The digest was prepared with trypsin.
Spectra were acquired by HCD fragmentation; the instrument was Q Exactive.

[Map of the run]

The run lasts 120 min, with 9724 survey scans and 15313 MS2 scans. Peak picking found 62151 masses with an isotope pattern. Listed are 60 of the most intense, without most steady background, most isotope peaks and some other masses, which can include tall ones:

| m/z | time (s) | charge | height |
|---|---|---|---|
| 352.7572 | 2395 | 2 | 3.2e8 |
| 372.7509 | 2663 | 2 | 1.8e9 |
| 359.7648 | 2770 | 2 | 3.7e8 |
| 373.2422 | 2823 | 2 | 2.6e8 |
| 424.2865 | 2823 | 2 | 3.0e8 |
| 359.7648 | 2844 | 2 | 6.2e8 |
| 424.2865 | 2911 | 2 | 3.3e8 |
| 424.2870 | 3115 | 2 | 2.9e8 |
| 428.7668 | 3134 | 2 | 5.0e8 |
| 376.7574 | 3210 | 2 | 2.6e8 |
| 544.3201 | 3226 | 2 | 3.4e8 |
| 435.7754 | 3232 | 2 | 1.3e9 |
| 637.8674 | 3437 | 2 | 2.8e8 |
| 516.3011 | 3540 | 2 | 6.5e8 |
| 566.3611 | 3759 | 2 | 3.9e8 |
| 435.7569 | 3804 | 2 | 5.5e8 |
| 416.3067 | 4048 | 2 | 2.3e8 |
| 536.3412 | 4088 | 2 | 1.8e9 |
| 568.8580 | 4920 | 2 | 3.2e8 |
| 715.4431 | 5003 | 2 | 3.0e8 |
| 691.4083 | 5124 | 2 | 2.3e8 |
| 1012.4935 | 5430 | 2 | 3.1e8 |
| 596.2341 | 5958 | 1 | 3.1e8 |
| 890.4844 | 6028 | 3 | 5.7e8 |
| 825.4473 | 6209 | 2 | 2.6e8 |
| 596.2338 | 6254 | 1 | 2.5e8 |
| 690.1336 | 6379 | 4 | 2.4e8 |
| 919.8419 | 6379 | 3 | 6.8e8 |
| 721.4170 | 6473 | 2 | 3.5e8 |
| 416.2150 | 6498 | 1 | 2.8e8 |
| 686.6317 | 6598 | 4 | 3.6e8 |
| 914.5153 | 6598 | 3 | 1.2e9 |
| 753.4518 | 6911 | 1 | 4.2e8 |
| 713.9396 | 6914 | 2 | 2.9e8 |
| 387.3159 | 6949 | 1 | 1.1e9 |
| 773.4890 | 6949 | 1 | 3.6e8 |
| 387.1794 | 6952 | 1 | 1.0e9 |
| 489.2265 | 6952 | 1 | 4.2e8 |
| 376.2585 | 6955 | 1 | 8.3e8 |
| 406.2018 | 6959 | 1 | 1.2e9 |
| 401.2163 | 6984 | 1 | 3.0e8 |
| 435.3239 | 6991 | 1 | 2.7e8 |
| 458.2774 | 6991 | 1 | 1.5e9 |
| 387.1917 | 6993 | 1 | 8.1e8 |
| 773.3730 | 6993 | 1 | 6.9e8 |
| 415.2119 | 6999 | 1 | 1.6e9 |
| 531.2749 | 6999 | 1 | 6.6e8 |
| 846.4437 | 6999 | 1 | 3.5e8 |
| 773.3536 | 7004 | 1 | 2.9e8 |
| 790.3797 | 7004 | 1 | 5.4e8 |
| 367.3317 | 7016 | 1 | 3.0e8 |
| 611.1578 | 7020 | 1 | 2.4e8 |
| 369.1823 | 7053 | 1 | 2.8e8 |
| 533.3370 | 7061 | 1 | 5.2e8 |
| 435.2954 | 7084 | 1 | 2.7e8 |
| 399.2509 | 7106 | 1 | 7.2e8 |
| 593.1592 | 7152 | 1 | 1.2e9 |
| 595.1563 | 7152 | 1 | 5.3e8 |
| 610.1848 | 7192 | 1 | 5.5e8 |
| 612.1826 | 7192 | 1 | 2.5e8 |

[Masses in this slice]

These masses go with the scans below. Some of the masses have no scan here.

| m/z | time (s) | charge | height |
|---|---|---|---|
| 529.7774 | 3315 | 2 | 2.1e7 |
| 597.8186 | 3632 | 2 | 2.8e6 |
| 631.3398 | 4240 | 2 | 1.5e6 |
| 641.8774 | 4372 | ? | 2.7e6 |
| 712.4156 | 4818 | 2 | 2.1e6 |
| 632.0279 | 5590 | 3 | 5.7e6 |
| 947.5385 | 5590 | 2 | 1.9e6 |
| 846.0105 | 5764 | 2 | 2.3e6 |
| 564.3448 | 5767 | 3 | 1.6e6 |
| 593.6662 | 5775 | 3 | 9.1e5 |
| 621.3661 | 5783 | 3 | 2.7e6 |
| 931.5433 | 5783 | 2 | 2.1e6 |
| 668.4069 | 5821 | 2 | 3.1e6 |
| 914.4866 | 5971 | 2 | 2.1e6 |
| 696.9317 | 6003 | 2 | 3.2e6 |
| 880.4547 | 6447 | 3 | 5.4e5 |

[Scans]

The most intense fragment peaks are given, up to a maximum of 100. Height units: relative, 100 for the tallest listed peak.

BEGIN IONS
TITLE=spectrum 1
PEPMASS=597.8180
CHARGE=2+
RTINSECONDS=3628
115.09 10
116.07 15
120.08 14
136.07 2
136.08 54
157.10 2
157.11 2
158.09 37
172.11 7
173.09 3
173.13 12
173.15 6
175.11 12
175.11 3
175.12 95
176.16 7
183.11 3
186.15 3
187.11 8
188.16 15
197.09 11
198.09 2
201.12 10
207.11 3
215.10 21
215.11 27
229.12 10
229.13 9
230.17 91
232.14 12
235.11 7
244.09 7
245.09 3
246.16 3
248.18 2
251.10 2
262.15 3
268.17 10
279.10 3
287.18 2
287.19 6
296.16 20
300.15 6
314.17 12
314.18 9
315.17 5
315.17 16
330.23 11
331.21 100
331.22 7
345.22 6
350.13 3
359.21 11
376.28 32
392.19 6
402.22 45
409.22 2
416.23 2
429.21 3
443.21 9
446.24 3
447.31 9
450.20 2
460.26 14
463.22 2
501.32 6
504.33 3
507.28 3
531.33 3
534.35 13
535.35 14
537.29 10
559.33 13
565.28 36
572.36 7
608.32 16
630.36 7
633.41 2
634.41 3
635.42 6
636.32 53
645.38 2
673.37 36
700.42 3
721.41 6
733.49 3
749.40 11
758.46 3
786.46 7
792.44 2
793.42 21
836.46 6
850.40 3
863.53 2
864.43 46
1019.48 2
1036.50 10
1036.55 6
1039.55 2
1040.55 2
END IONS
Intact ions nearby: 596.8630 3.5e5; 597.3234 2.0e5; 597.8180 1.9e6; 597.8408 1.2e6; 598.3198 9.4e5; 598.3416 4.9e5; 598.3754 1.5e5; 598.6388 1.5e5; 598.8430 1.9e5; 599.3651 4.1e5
Putative peptide: (+229.16)-GDYAIDVGR [99%]
Fragment matches: 175.12 [y1]; 232.14 [y2]; 331.21 [y3]; 446.24 [y4]; 630.36 [y6]; 793.42 [y7]; 287.19 [b1]; 402.22 [b2]; 565.28 [b3]; 636.32 [b4]; 749.40 [b5]; 864.43 [b6]; 157.11 [y1-H2O]; 158.09 [y1-NH3]; 215.11 [y2-NH3]; 314.18 [y3-NH3]; 429.21 [y4-NH3]; 537.29 [a3]; 608.32 [a4]; 721.41 [a5]; 157.10 [internal VG]; 187.11 [internal DV-CO]; 201.12 [internal ID-CO]; 207.11 [internal YA-CO]; 215.10 [internal DV]; 229.12 [internal ID]; 235.11 [internal YA]; 251.10 [internal DY-CO]; 279.10 [internal DY]; 300.15 [internal AID]; 350.13 [internal DYA]; 463.22 [internal DYAI]; 136.08 [immonium Y]; 230.17 [tag ion]

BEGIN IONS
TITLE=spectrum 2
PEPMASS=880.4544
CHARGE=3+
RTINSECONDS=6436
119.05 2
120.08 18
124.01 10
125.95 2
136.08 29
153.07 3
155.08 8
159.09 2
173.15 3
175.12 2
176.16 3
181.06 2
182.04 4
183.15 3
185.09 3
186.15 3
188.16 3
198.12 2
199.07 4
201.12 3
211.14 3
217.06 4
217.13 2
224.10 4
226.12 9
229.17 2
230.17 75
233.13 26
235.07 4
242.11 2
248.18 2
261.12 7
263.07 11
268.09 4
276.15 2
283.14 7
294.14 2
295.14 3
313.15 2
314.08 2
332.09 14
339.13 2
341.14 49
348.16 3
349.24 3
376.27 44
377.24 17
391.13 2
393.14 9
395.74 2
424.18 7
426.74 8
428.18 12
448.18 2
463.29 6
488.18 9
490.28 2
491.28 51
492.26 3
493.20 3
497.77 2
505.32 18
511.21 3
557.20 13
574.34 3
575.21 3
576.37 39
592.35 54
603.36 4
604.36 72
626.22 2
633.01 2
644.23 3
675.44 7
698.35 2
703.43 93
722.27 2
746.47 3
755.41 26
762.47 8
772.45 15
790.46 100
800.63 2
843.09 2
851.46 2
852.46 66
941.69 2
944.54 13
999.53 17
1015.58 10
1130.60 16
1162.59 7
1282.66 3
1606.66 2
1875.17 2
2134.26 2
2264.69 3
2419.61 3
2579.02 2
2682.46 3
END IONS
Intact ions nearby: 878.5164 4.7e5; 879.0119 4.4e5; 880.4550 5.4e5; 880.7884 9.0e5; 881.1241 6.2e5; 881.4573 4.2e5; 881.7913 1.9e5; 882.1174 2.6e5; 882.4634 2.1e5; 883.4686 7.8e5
Putative peptide: (+229.16)-FNIVSPGADM(+15.99)TIYFPYSDK(+229.16) [98%]
Fragment matches: 376.27 [y1]; 377.24 [b1]; 491.28 [b2]; 604.36 [b3]; 703.43 [b4]; 790.46 [b5]; 944.54 [b7]; 1015.58 [b8]; 1130.60 [b9]; 772.45 [b5-H2O]; 349.24 [a1]; 463.29 [a2]; 576.37 [a3]; 675.44 [a4]; 762.47 [a5]; 155.08 [internal PG]; 185.09 [internal SP]; 224.10 [internal SPG-H2O]; 226.12 [internal PGA]; 233.13 [internal PY-CO]; 235.07 [internal DM(+15.99)-CO]; 242.11 [internal SPG]; 261.12 [internal PY]; 263.07 [internal DM(+15.99)]; 313.15 [internal SPGA]; 341.14 [internal PGAD]; 348.16 [internal PYS]; 391.13 [internal GADM(+15.99)]; 488.18 [internal PGADM(+15.99)]; 120.08 [immonium F]; 136.08 [immonium Y]; 230.17 [tag ion]

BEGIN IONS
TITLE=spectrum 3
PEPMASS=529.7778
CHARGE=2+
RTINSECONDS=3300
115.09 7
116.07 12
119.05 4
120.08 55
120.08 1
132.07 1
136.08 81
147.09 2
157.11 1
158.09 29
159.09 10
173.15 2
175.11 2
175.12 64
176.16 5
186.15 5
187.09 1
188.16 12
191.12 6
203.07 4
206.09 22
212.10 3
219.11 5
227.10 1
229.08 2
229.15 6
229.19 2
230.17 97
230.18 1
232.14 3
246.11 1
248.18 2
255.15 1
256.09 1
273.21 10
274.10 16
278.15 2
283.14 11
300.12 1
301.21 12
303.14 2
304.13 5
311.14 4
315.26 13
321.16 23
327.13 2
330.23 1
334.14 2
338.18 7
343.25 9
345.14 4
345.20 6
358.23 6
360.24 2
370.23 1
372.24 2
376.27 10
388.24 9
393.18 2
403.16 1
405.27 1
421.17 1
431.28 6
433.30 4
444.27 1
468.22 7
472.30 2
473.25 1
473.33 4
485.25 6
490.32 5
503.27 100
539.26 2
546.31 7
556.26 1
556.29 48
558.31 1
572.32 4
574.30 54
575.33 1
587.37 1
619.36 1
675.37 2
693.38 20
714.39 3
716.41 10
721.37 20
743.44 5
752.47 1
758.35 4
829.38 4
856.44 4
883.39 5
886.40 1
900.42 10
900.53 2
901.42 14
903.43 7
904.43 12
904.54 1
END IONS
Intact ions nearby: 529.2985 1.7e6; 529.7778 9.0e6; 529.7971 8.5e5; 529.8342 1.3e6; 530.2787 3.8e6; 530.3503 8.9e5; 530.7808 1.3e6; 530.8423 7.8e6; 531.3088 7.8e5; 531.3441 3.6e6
Putative peptide: (+229.16)-ASDAFYR [98%]
Fragment matches: 175.12 [y1]; 338.18 [y2]; 485.25 [y3]; 556.29 [y4]; 758.35 [y6]; 301.21 [b1]; 388.24 [b2]; 503.27 [b3]; 574.30 [b4]; 721.37 [b5]; 157.11 [y1-H2O]; 158.09 [y1-NH3]; 321.16 [y2-NH3]; 468.22 [y3-NH3]; 539.26 [y4-NH3]; 370.23 [b2-H2O]; 273.21 [a1]; 360.24 [a2]; 546.31 [a4]; 693.38 [a5]; 191.12 [internal AF-CO]; 203.07 [internal SD]; 219.11 [internal AF]; 256.09 [internal SDA-H2O]; 274.10 [internal SDA]; 283.14 [internal FY-CO]; 311.14 [internal FY]; 334.14 [internal DAF]; 421.17 [internal SDAF]; 120.08 [immonium F]; 136.08 [immonium Y]; 230.17 [tag ion]

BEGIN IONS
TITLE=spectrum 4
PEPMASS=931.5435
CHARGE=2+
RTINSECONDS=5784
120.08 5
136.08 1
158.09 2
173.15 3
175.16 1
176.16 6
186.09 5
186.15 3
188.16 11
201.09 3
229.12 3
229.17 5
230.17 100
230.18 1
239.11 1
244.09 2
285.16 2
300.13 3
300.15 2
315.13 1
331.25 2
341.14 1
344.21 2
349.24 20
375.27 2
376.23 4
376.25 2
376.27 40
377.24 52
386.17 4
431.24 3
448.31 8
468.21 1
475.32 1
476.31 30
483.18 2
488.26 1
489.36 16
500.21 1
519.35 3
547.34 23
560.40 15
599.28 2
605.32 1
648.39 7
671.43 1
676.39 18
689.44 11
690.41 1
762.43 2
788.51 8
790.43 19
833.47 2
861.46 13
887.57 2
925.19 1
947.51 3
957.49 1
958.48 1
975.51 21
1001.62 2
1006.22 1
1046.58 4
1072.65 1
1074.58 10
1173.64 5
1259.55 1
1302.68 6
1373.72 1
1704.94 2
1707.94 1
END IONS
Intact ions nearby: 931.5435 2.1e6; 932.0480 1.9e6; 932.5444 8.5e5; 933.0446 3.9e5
Putative peptide: (+42.01)-MSSAAAK(+229.16)GVVEALK(+229.16) [90%]
Fragment matches: 376.27 [y1]; 489.36 [y2]; 560.40 [y3]; 689.44 [y4]; 788.51 [y5]; 887.57 [y6]; 975.51 [b8]; 488.26 [b8++]; 1074.58 [b9]; 1173.64 [b10]; 1302.68 [b11]; 1373.72 [b12]; 671.43 [y4-H2O]; 957.49 [b8-H2O]; 958.48 [b8-NH3]; 947.51 [a8]; 1046.58 [a9]; 300.15 [internal VEA]; 230.17 [tag ion]

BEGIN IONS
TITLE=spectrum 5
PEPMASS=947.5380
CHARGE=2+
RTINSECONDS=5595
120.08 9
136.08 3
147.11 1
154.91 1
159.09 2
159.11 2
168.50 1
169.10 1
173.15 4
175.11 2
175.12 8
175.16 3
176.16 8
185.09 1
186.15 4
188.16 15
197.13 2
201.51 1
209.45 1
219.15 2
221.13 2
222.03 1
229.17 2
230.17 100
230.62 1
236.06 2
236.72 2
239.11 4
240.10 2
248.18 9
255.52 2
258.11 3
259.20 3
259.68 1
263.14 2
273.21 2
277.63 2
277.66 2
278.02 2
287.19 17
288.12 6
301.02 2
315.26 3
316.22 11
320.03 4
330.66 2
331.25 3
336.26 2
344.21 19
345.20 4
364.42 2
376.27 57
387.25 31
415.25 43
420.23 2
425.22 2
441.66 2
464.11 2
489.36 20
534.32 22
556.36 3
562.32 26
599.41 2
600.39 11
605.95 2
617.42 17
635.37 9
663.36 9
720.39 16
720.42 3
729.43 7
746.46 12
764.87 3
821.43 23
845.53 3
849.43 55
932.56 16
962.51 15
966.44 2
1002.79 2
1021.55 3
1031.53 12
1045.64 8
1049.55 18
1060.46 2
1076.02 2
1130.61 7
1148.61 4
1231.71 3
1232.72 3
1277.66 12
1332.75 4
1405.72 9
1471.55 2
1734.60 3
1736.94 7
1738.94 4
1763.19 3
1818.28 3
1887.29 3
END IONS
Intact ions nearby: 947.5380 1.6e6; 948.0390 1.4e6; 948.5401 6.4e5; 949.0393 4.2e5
Putative peptide: (+229.16)-GGAFTGEISVEQLK(+229.16) [99%]
Fragment matches: 376.27 [y1]; 489.36 [y2]; 617.42 [y3]; 746.46 [y4]; 845.53 [y5]; 932.56 [y6]; 1045.64 [y7]; 1231.71 [y9]; 1332.75 [y10]; 287.19 [b1]; 344.21 [b2]; 415.25 [b3]; 562.32 [b4]; 663.36 [b5]; 720.39 [b6]; 849.43 [b7]; 962.51 [b8]; 1049.55 [b9]; 1148.61 [b10]; 1277.66 [b11]; 1405.72 [b12]; 599.41 [y3-H2O]; 600.39 [y3-NH3]; 729.43 [y4-NH3]; 1031.53 [b9-H2O]; 1130.61 [b10-H2O]; 259.20 [a1]; 316.22 [a2]; 387.25 [a3]; 534.32 [a4]; 635.37 [a5]; 821.43 [a7]; 1021.55 [a9]; 240.10 [internal EQ-H2O]; 258.11 [internal EQ]; 288.12 [internal TGE]; 120.08 [immonium F]; 230.17 [tag ion]; 1232.72 [y9 isotope]

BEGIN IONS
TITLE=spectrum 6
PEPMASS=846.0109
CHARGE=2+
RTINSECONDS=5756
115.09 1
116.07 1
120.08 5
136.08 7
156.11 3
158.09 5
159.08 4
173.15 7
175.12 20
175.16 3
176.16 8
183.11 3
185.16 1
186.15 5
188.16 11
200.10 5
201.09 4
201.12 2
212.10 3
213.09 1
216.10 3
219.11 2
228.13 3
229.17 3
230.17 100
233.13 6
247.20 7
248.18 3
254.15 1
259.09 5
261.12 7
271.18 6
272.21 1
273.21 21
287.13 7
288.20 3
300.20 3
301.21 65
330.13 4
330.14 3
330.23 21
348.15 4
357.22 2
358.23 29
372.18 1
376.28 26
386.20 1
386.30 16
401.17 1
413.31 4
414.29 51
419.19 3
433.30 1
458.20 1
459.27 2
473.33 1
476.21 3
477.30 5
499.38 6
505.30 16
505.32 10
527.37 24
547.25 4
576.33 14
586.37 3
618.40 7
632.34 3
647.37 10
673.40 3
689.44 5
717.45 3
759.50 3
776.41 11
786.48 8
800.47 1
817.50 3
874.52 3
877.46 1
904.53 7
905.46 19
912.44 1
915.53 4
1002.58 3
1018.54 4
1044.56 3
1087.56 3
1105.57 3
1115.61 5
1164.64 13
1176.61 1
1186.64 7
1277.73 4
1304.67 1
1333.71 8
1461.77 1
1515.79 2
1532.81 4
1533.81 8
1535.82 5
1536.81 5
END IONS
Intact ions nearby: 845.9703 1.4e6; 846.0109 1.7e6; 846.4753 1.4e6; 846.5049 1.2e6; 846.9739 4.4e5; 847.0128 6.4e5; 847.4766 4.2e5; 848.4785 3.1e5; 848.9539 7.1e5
Putative peptide: (+229.16)-AILPYSQALEK(+229.16) [99%]
Fragment matches: 376.28 [y1]; 505.32 [y2]; 618.40 [y3]; 689.44 [y4]; 817.50 [y5]; 904.53 [y6]; 1164.64 [y8]; 1277.73 [y9]; 301.21 [b1]; 414.29 [b2]; 527.37 [b3]; 874.52 [b6]; 1002.58 [b7]; 800.47 [y5-NH3]; 273.21 [a1]; 386.30 [a2]; 499.38 [a3]; 287.13 [internal SQA]; 330.14 [internal PYS-H2O]; 348.15 [internal PYS]; 476.21 [internal PYSQ]; 547.25 [internal PYSQA]; 136.08 [immonium Y]; 230.17 [tag ion]

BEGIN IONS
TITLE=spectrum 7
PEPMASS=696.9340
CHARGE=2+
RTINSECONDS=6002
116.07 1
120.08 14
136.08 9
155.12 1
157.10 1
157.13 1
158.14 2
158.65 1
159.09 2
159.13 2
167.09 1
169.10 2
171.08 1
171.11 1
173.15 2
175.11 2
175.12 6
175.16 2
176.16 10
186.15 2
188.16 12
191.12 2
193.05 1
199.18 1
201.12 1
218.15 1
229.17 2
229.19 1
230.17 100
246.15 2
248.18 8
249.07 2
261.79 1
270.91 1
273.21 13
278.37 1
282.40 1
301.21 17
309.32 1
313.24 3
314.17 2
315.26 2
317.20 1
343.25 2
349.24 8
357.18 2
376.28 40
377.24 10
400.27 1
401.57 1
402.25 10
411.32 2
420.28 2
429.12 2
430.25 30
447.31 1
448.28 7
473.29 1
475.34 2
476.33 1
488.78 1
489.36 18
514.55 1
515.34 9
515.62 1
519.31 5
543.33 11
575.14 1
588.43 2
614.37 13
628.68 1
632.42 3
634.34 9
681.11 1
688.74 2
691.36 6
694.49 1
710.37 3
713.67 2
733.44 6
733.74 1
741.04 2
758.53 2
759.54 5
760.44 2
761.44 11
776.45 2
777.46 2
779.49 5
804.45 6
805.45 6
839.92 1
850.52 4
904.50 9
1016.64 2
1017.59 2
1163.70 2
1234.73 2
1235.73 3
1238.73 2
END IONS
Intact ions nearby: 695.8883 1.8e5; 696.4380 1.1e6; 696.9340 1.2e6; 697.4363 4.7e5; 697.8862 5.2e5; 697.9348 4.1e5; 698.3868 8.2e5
Putative peptide: (+229.16)-FAADGLVLK(+229.16) via the M+1 peak [90%]
Fragment matches: 376.28 [y1]; 489.36 [y2]; 588.43 [y3]; 758.53 [y5]; 377.24 [b1]; 448.28 [b2]; 519.31 [b3]; 634.34 [b4]; 691.36 [b5]; 804.45 [b6]; 349.24 [a1]; 420.28 [a2]; 776.45 [a6]; 357.18 [internal ADGL]; 120.08 [immonium F]; 230.17 [tag ion]; 759.54 [y5 isotope]; 777.46 [a6 isotope]; 805.45 [b6 isotope]

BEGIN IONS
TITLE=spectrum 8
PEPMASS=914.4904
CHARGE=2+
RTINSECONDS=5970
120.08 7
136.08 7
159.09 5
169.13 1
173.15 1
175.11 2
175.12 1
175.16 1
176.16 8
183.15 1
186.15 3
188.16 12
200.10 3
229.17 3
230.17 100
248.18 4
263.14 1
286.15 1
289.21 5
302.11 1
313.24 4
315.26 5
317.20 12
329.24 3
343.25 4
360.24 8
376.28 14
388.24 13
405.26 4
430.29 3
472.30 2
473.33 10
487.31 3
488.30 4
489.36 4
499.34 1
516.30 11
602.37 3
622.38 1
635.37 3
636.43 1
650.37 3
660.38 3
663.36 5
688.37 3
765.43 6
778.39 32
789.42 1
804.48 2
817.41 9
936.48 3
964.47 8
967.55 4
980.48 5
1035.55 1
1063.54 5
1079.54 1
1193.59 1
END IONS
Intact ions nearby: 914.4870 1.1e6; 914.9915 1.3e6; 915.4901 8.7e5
Putative peptide: (+229.16)-SAQFDWVYEK(+229.16)P [99%]
Fragment matches: 473.33 [y2]; 602.37 [y3]; 765.43 [y4]; 317.20 [b1]; 388.24 [b2]; 516.30 [b3]; 663.36 [b4]; 778.39 [b5]; 964.47 [b6]; 1063.54 [b7]; 289.21 [a1]; 360.24 [a2]; 488.30 [a3]; 635.37 [a4]; 936.48 [a6]; 1035.55 [a7]; 650.37 [internal YEK(+229.16)]; 120.08 [immonium F]; 136.08 [immonium Y]; 159.09 [immonium W]; 230.17 [tag ion]

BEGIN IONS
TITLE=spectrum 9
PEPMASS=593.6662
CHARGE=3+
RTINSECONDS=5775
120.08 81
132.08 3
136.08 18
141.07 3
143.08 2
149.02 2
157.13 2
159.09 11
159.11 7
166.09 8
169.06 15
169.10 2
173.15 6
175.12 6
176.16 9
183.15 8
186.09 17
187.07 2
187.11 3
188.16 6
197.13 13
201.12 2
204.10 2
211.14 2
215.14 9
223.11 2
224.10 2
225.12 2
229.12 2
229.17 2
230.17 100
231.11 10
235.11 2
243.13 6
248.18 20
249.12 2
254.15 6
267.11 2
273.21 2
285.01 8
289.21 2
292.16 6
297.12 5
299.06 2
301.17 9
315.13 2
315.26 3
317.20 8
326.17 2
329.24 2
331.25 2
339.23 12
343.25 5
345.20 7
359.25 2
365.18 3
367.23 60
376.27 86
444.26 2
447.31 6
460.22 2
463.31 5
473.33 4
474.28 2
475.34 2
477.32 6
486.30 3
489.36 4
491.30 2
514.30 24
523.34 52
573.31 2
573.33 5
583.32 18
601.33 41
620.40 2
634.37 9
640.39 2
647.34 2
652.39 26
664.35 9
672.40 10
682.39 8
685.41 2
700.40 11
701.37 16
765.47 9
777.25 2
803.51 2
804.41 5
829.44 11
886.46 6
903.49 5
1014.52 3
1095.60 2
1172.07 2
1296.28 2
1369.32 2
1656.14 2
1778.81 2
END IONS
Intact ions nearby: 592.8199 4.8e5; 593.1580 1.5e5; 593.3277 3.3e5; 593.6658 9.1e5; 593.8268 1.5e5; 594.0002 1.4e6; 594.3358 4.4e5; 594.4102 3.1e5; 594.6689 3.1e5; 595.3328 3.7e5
Putative peptide: (+229.16)-HFSVEGQLEFK(+229.16) [99%]
Fragment matches: 376.27 [y1]; 523.34 [y2]; 652.39 [y3]; 765.47 [y4]; 367.23 [b1]; 514.30 [b2]; 601.33 [b3]; 301.17 [b3++]; 700.40 [b4]; 829.44 [b5]; 886.46 [b6]; 1014.52 [b7]; 359.25 [y1-NH3]; 634.37 [y3-H2O]; 583.32 [b3-H2O]; 292.16 [b3-H2O++]; 682.39 [b4-H2O]; 339.23 [a1]; 486.30 [a2]; 573.33 [a3]; 672.40 [a4]; 159.11 [internal SV-CO]; 169.06 [internal EG-H2O]; 169.10 [internal SV-H2O]; 186.09 [internal GQ]; 187.07 [internal EG]; 187.11 [internal SV]; 201.12 [internal VE-CO]; 215.14 [internal LE-CO]; 225.12 [internal LE-H2O]; 229.12 [internal VE]; 235.11 [internal FS]; 243.13 [internal LE]; 297.12 [internal EGQ-H2O]; 315.13 [internal EGQ]; 120.08 [immonium F]; 230.17 [tag ion]

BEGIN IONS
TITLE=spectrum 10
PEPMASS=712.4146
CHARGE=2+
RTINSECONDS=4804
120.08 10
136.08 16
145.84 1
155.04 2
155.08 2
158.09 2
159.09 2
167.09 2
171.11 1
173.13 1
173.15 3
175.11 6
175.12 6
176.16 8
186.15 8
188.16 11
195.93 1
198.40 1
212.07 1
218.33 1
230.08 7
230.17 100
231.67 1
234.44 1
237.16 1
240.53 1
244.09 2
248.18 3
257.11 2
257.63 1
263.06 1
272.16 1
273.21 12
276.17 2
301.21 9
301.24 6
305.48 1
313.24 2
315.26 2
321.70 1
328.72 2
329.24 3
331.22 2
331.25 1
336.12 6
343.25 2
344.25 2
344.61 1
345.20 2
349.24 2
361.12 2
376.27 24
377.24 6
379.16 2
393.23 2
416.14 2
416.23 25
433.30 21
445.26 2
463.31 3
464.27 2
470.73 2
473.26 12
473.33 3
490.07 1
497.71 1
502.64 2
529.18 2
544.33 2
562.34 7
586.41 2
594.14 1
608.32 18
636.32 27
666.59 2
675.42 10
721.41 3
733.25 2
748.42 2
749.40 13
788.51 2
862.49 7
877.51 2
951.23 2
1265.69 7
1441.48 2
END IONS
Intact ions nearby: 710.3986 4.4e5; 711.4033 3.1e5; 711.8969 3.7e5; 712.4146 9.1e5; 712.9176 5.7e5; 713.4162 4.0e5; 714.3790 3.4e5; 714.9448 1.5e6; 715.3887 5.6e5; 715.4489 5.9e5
Putative peptide: (+229.16)-ADGYILEGK(+229.16) [99%]
Fragment matches: 376.27 [y1]; 433.30 [y2]; 562.34 [y3]; 675.42 [y4]; 788.51 [y5]; 301.21 [b1]; 416.23 [b2]; 473.26 [b3]; 636.32 [b4]; 749.40 [b5]; 862.49 [b6]; 544.33 [y3-H2O]; 273.21 [a1]; 445.26 [a3]; 608.32 [a4]; 721.41 [a5]; 336.12 [internal DGY]; 136.08 [immonium Y]; 230.17 [tag ion]

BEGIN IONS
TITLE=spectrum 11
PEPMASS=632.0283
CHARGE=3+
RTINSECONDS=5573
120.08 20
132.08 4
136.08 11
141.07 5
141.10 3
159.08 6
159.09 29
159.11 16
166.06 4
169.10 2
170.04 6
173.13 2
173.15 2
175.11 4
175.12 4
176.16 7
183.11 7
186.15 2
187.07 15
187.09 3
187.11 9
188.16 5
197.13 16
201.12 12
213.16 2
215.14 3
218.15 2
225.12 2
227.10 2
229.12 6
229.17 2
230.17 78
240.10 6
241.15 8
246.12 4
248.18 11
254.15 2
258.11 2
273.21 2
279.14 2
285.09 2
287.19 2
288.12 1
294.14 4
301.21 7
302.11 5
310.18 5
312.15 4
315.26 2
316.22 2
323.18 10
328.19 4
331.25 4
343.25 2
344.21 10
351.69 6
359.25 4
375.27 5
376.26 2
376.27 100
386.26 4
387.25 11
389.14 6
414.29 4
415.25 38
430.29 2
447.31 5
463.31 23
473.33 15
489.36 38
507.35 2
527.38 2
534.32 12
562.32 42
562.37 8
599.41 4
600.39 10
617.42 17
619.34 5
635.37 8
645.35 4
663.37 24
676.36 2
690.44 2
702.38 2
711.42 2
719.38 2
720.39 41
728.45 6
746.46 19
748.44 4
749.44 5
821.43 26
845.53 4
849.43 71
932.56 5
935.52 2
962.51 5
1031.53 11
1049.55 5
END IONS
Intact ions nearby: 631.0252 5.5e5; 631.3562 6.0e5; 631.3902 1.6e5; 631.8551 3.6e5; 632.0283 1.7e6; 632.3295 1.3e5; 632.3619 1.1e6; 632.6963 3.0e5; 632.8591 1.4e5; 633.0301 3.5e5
Same neutral mass as scan 5, in a different charge state and at about the same time. Recurring here: that scan's b8, b9, y1, y2, y3, y4, y5 and y6.
Putative peptide: (+229.16)-GGAFTGEISVEQLK(+229.16) [99%]
Fragment matches: 376.27 [y1]; 489.36 [y2]; 617.42 [y3]; 746.46 [y4]; 845.53 [y5]; 932.56 [y6]; 287.19 [b1]; 344.21 [b2]; 415.25 [b3]; 562.32 [b4]; 663.37 [b5]; 720.39 [b6]; 849.43 [b7]; 962.51 [b8]; 1049.55 [b9]; 359.25 [y1-NH3]; 599.41 [y3-H2O]; 600.39 [y3-NH3]; 728.45 [y4-H2O]; 645.35 [b5-H2O]; 702.38 [b6-H2O]; 1031.53 [b9-H2O]; 316.22 [a2]; 387.25 [a3]; 534.32 [a4]; 635.37 [a5]; 821.43 [a7]; 141.07 [internal TG-H2O]; 159.08 [internal TG]; 159.11 [internal SV-CO]; 169.10 [internal SV-H2O]; 173.13 [internal IS-CO]; 183.11 [internal IS-H2O]; 187.07 [internal GE]; 187.11 [internal SV]; 201.12 [internal IS]; 229.12 [internal VE]; 240.10 [internal EQ-H2O]; 258.11 [internal EQ]; 288.12 [internal TGE]; 120.08 [immonium F]; 230.17 [tag ion]

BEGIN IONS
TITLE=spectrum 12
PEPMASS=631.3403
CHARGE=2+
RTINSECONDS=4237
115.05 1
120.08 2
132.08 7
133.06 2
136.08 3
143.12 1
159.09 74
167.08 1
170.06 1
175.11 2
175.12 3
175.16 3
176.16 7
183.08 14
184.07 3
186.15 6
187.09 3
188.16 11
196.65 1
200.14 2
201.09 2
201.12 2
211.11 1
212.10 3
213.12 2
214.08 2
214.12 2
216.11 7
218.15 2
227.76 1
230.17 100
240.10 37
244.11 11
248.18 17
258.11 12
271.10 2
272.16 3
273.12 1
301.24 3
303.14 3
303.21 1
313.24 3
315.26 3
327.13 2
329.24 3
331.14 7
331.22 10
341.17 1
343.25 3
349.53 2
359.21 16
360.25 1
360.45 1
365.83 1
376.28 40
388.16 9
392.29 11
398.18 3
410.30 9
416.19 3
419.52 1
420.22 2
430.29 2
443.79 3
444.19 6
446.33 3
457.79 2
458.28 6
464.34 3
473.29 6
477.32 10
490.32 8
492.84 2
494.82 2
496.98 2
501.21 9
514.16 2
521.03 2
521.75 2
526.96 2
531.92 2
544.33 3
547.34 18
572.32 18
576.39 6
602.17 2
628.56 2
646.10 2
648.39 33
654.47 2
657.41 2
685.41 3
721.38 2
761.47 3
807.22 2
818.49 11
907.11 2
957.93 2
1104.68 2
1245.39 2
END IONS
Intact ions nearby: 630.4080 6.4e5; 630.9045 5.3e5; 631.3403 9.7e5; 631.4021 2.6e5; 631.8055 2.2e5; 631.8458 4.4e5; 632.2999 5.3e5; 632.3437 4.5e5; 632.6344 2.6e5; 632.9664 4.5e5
Putative peptide: (+42.01)-ASGWGITGNK(+229.16) [99%]
Fragment matches: 376.28 [y1]; 490.32 [y2]; 547.34 [y3]; 648.39 [y4]; 761.47 [y5]; 818.49 [y6]; 201.09 [b2]; 258.11 [b3]; 444.19 [b4]; 501.21 [b5]; 473.29 [y2-NH3]; 183.08 [b2-H2O]; 240.10 [b3-H2O]; 416.19 [a4]; 272.16 [internal GIT]; 273.12 [internal TGN]; 331.14 [internal SGW]; 388.16 [internal SGWG]; 159.09 [immonium W]; 230.17 [tag ion]

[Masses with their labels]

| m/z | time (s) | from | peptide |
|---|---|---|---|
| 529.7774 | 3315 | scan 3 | (+229.16)-ASDAFYR |
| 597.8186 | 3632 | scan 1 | (+229.16)-GDYAIDVGR |
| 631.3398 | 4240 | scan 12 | (+42.01)-ASGWGITGNK(+229.16) |
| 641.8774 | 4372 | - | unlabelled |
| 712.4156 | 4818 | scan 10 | (+229.16)-ADGYILEGK(+229.16) |
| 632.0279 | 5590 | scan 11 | (+229.16)-GGAFTGEISVEQLK(+229.16) |
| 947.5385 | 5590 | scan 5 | (+229.16)-GGAFTGEISVEQLK(+229.16) |
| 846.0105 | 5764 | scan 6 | (+229.16)-AILPYSQALEK(+229.16) |
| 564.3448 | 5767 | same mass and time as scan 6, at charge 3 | (+229.16)-AILPYSQALEK(+229.16) |
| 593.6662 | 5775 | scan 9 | (+229.16)-HFSVEGQLEFK(+229.16) |
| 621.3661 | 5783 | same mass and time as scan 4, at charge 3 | (+42.01)-MSSAAAK(+229.16)GVVEALK(+229.16) |
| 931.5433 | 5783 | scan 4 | (+42.01)-MSSAAAK(+229.16)GVVEALK(+229.16) |
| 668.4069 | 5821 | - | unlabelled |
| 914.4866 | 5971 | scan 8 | (+229.16)-SAQFDWVYEK(+229.16)P |
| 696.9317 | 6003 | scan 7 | (+229.16)-FAADGLVLK(+229.16) via the M+1 peak |
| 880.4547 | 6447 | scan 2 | (+229.16)-FNIVSPGADM(+15.99)TIYFPYSDK(+229.16) |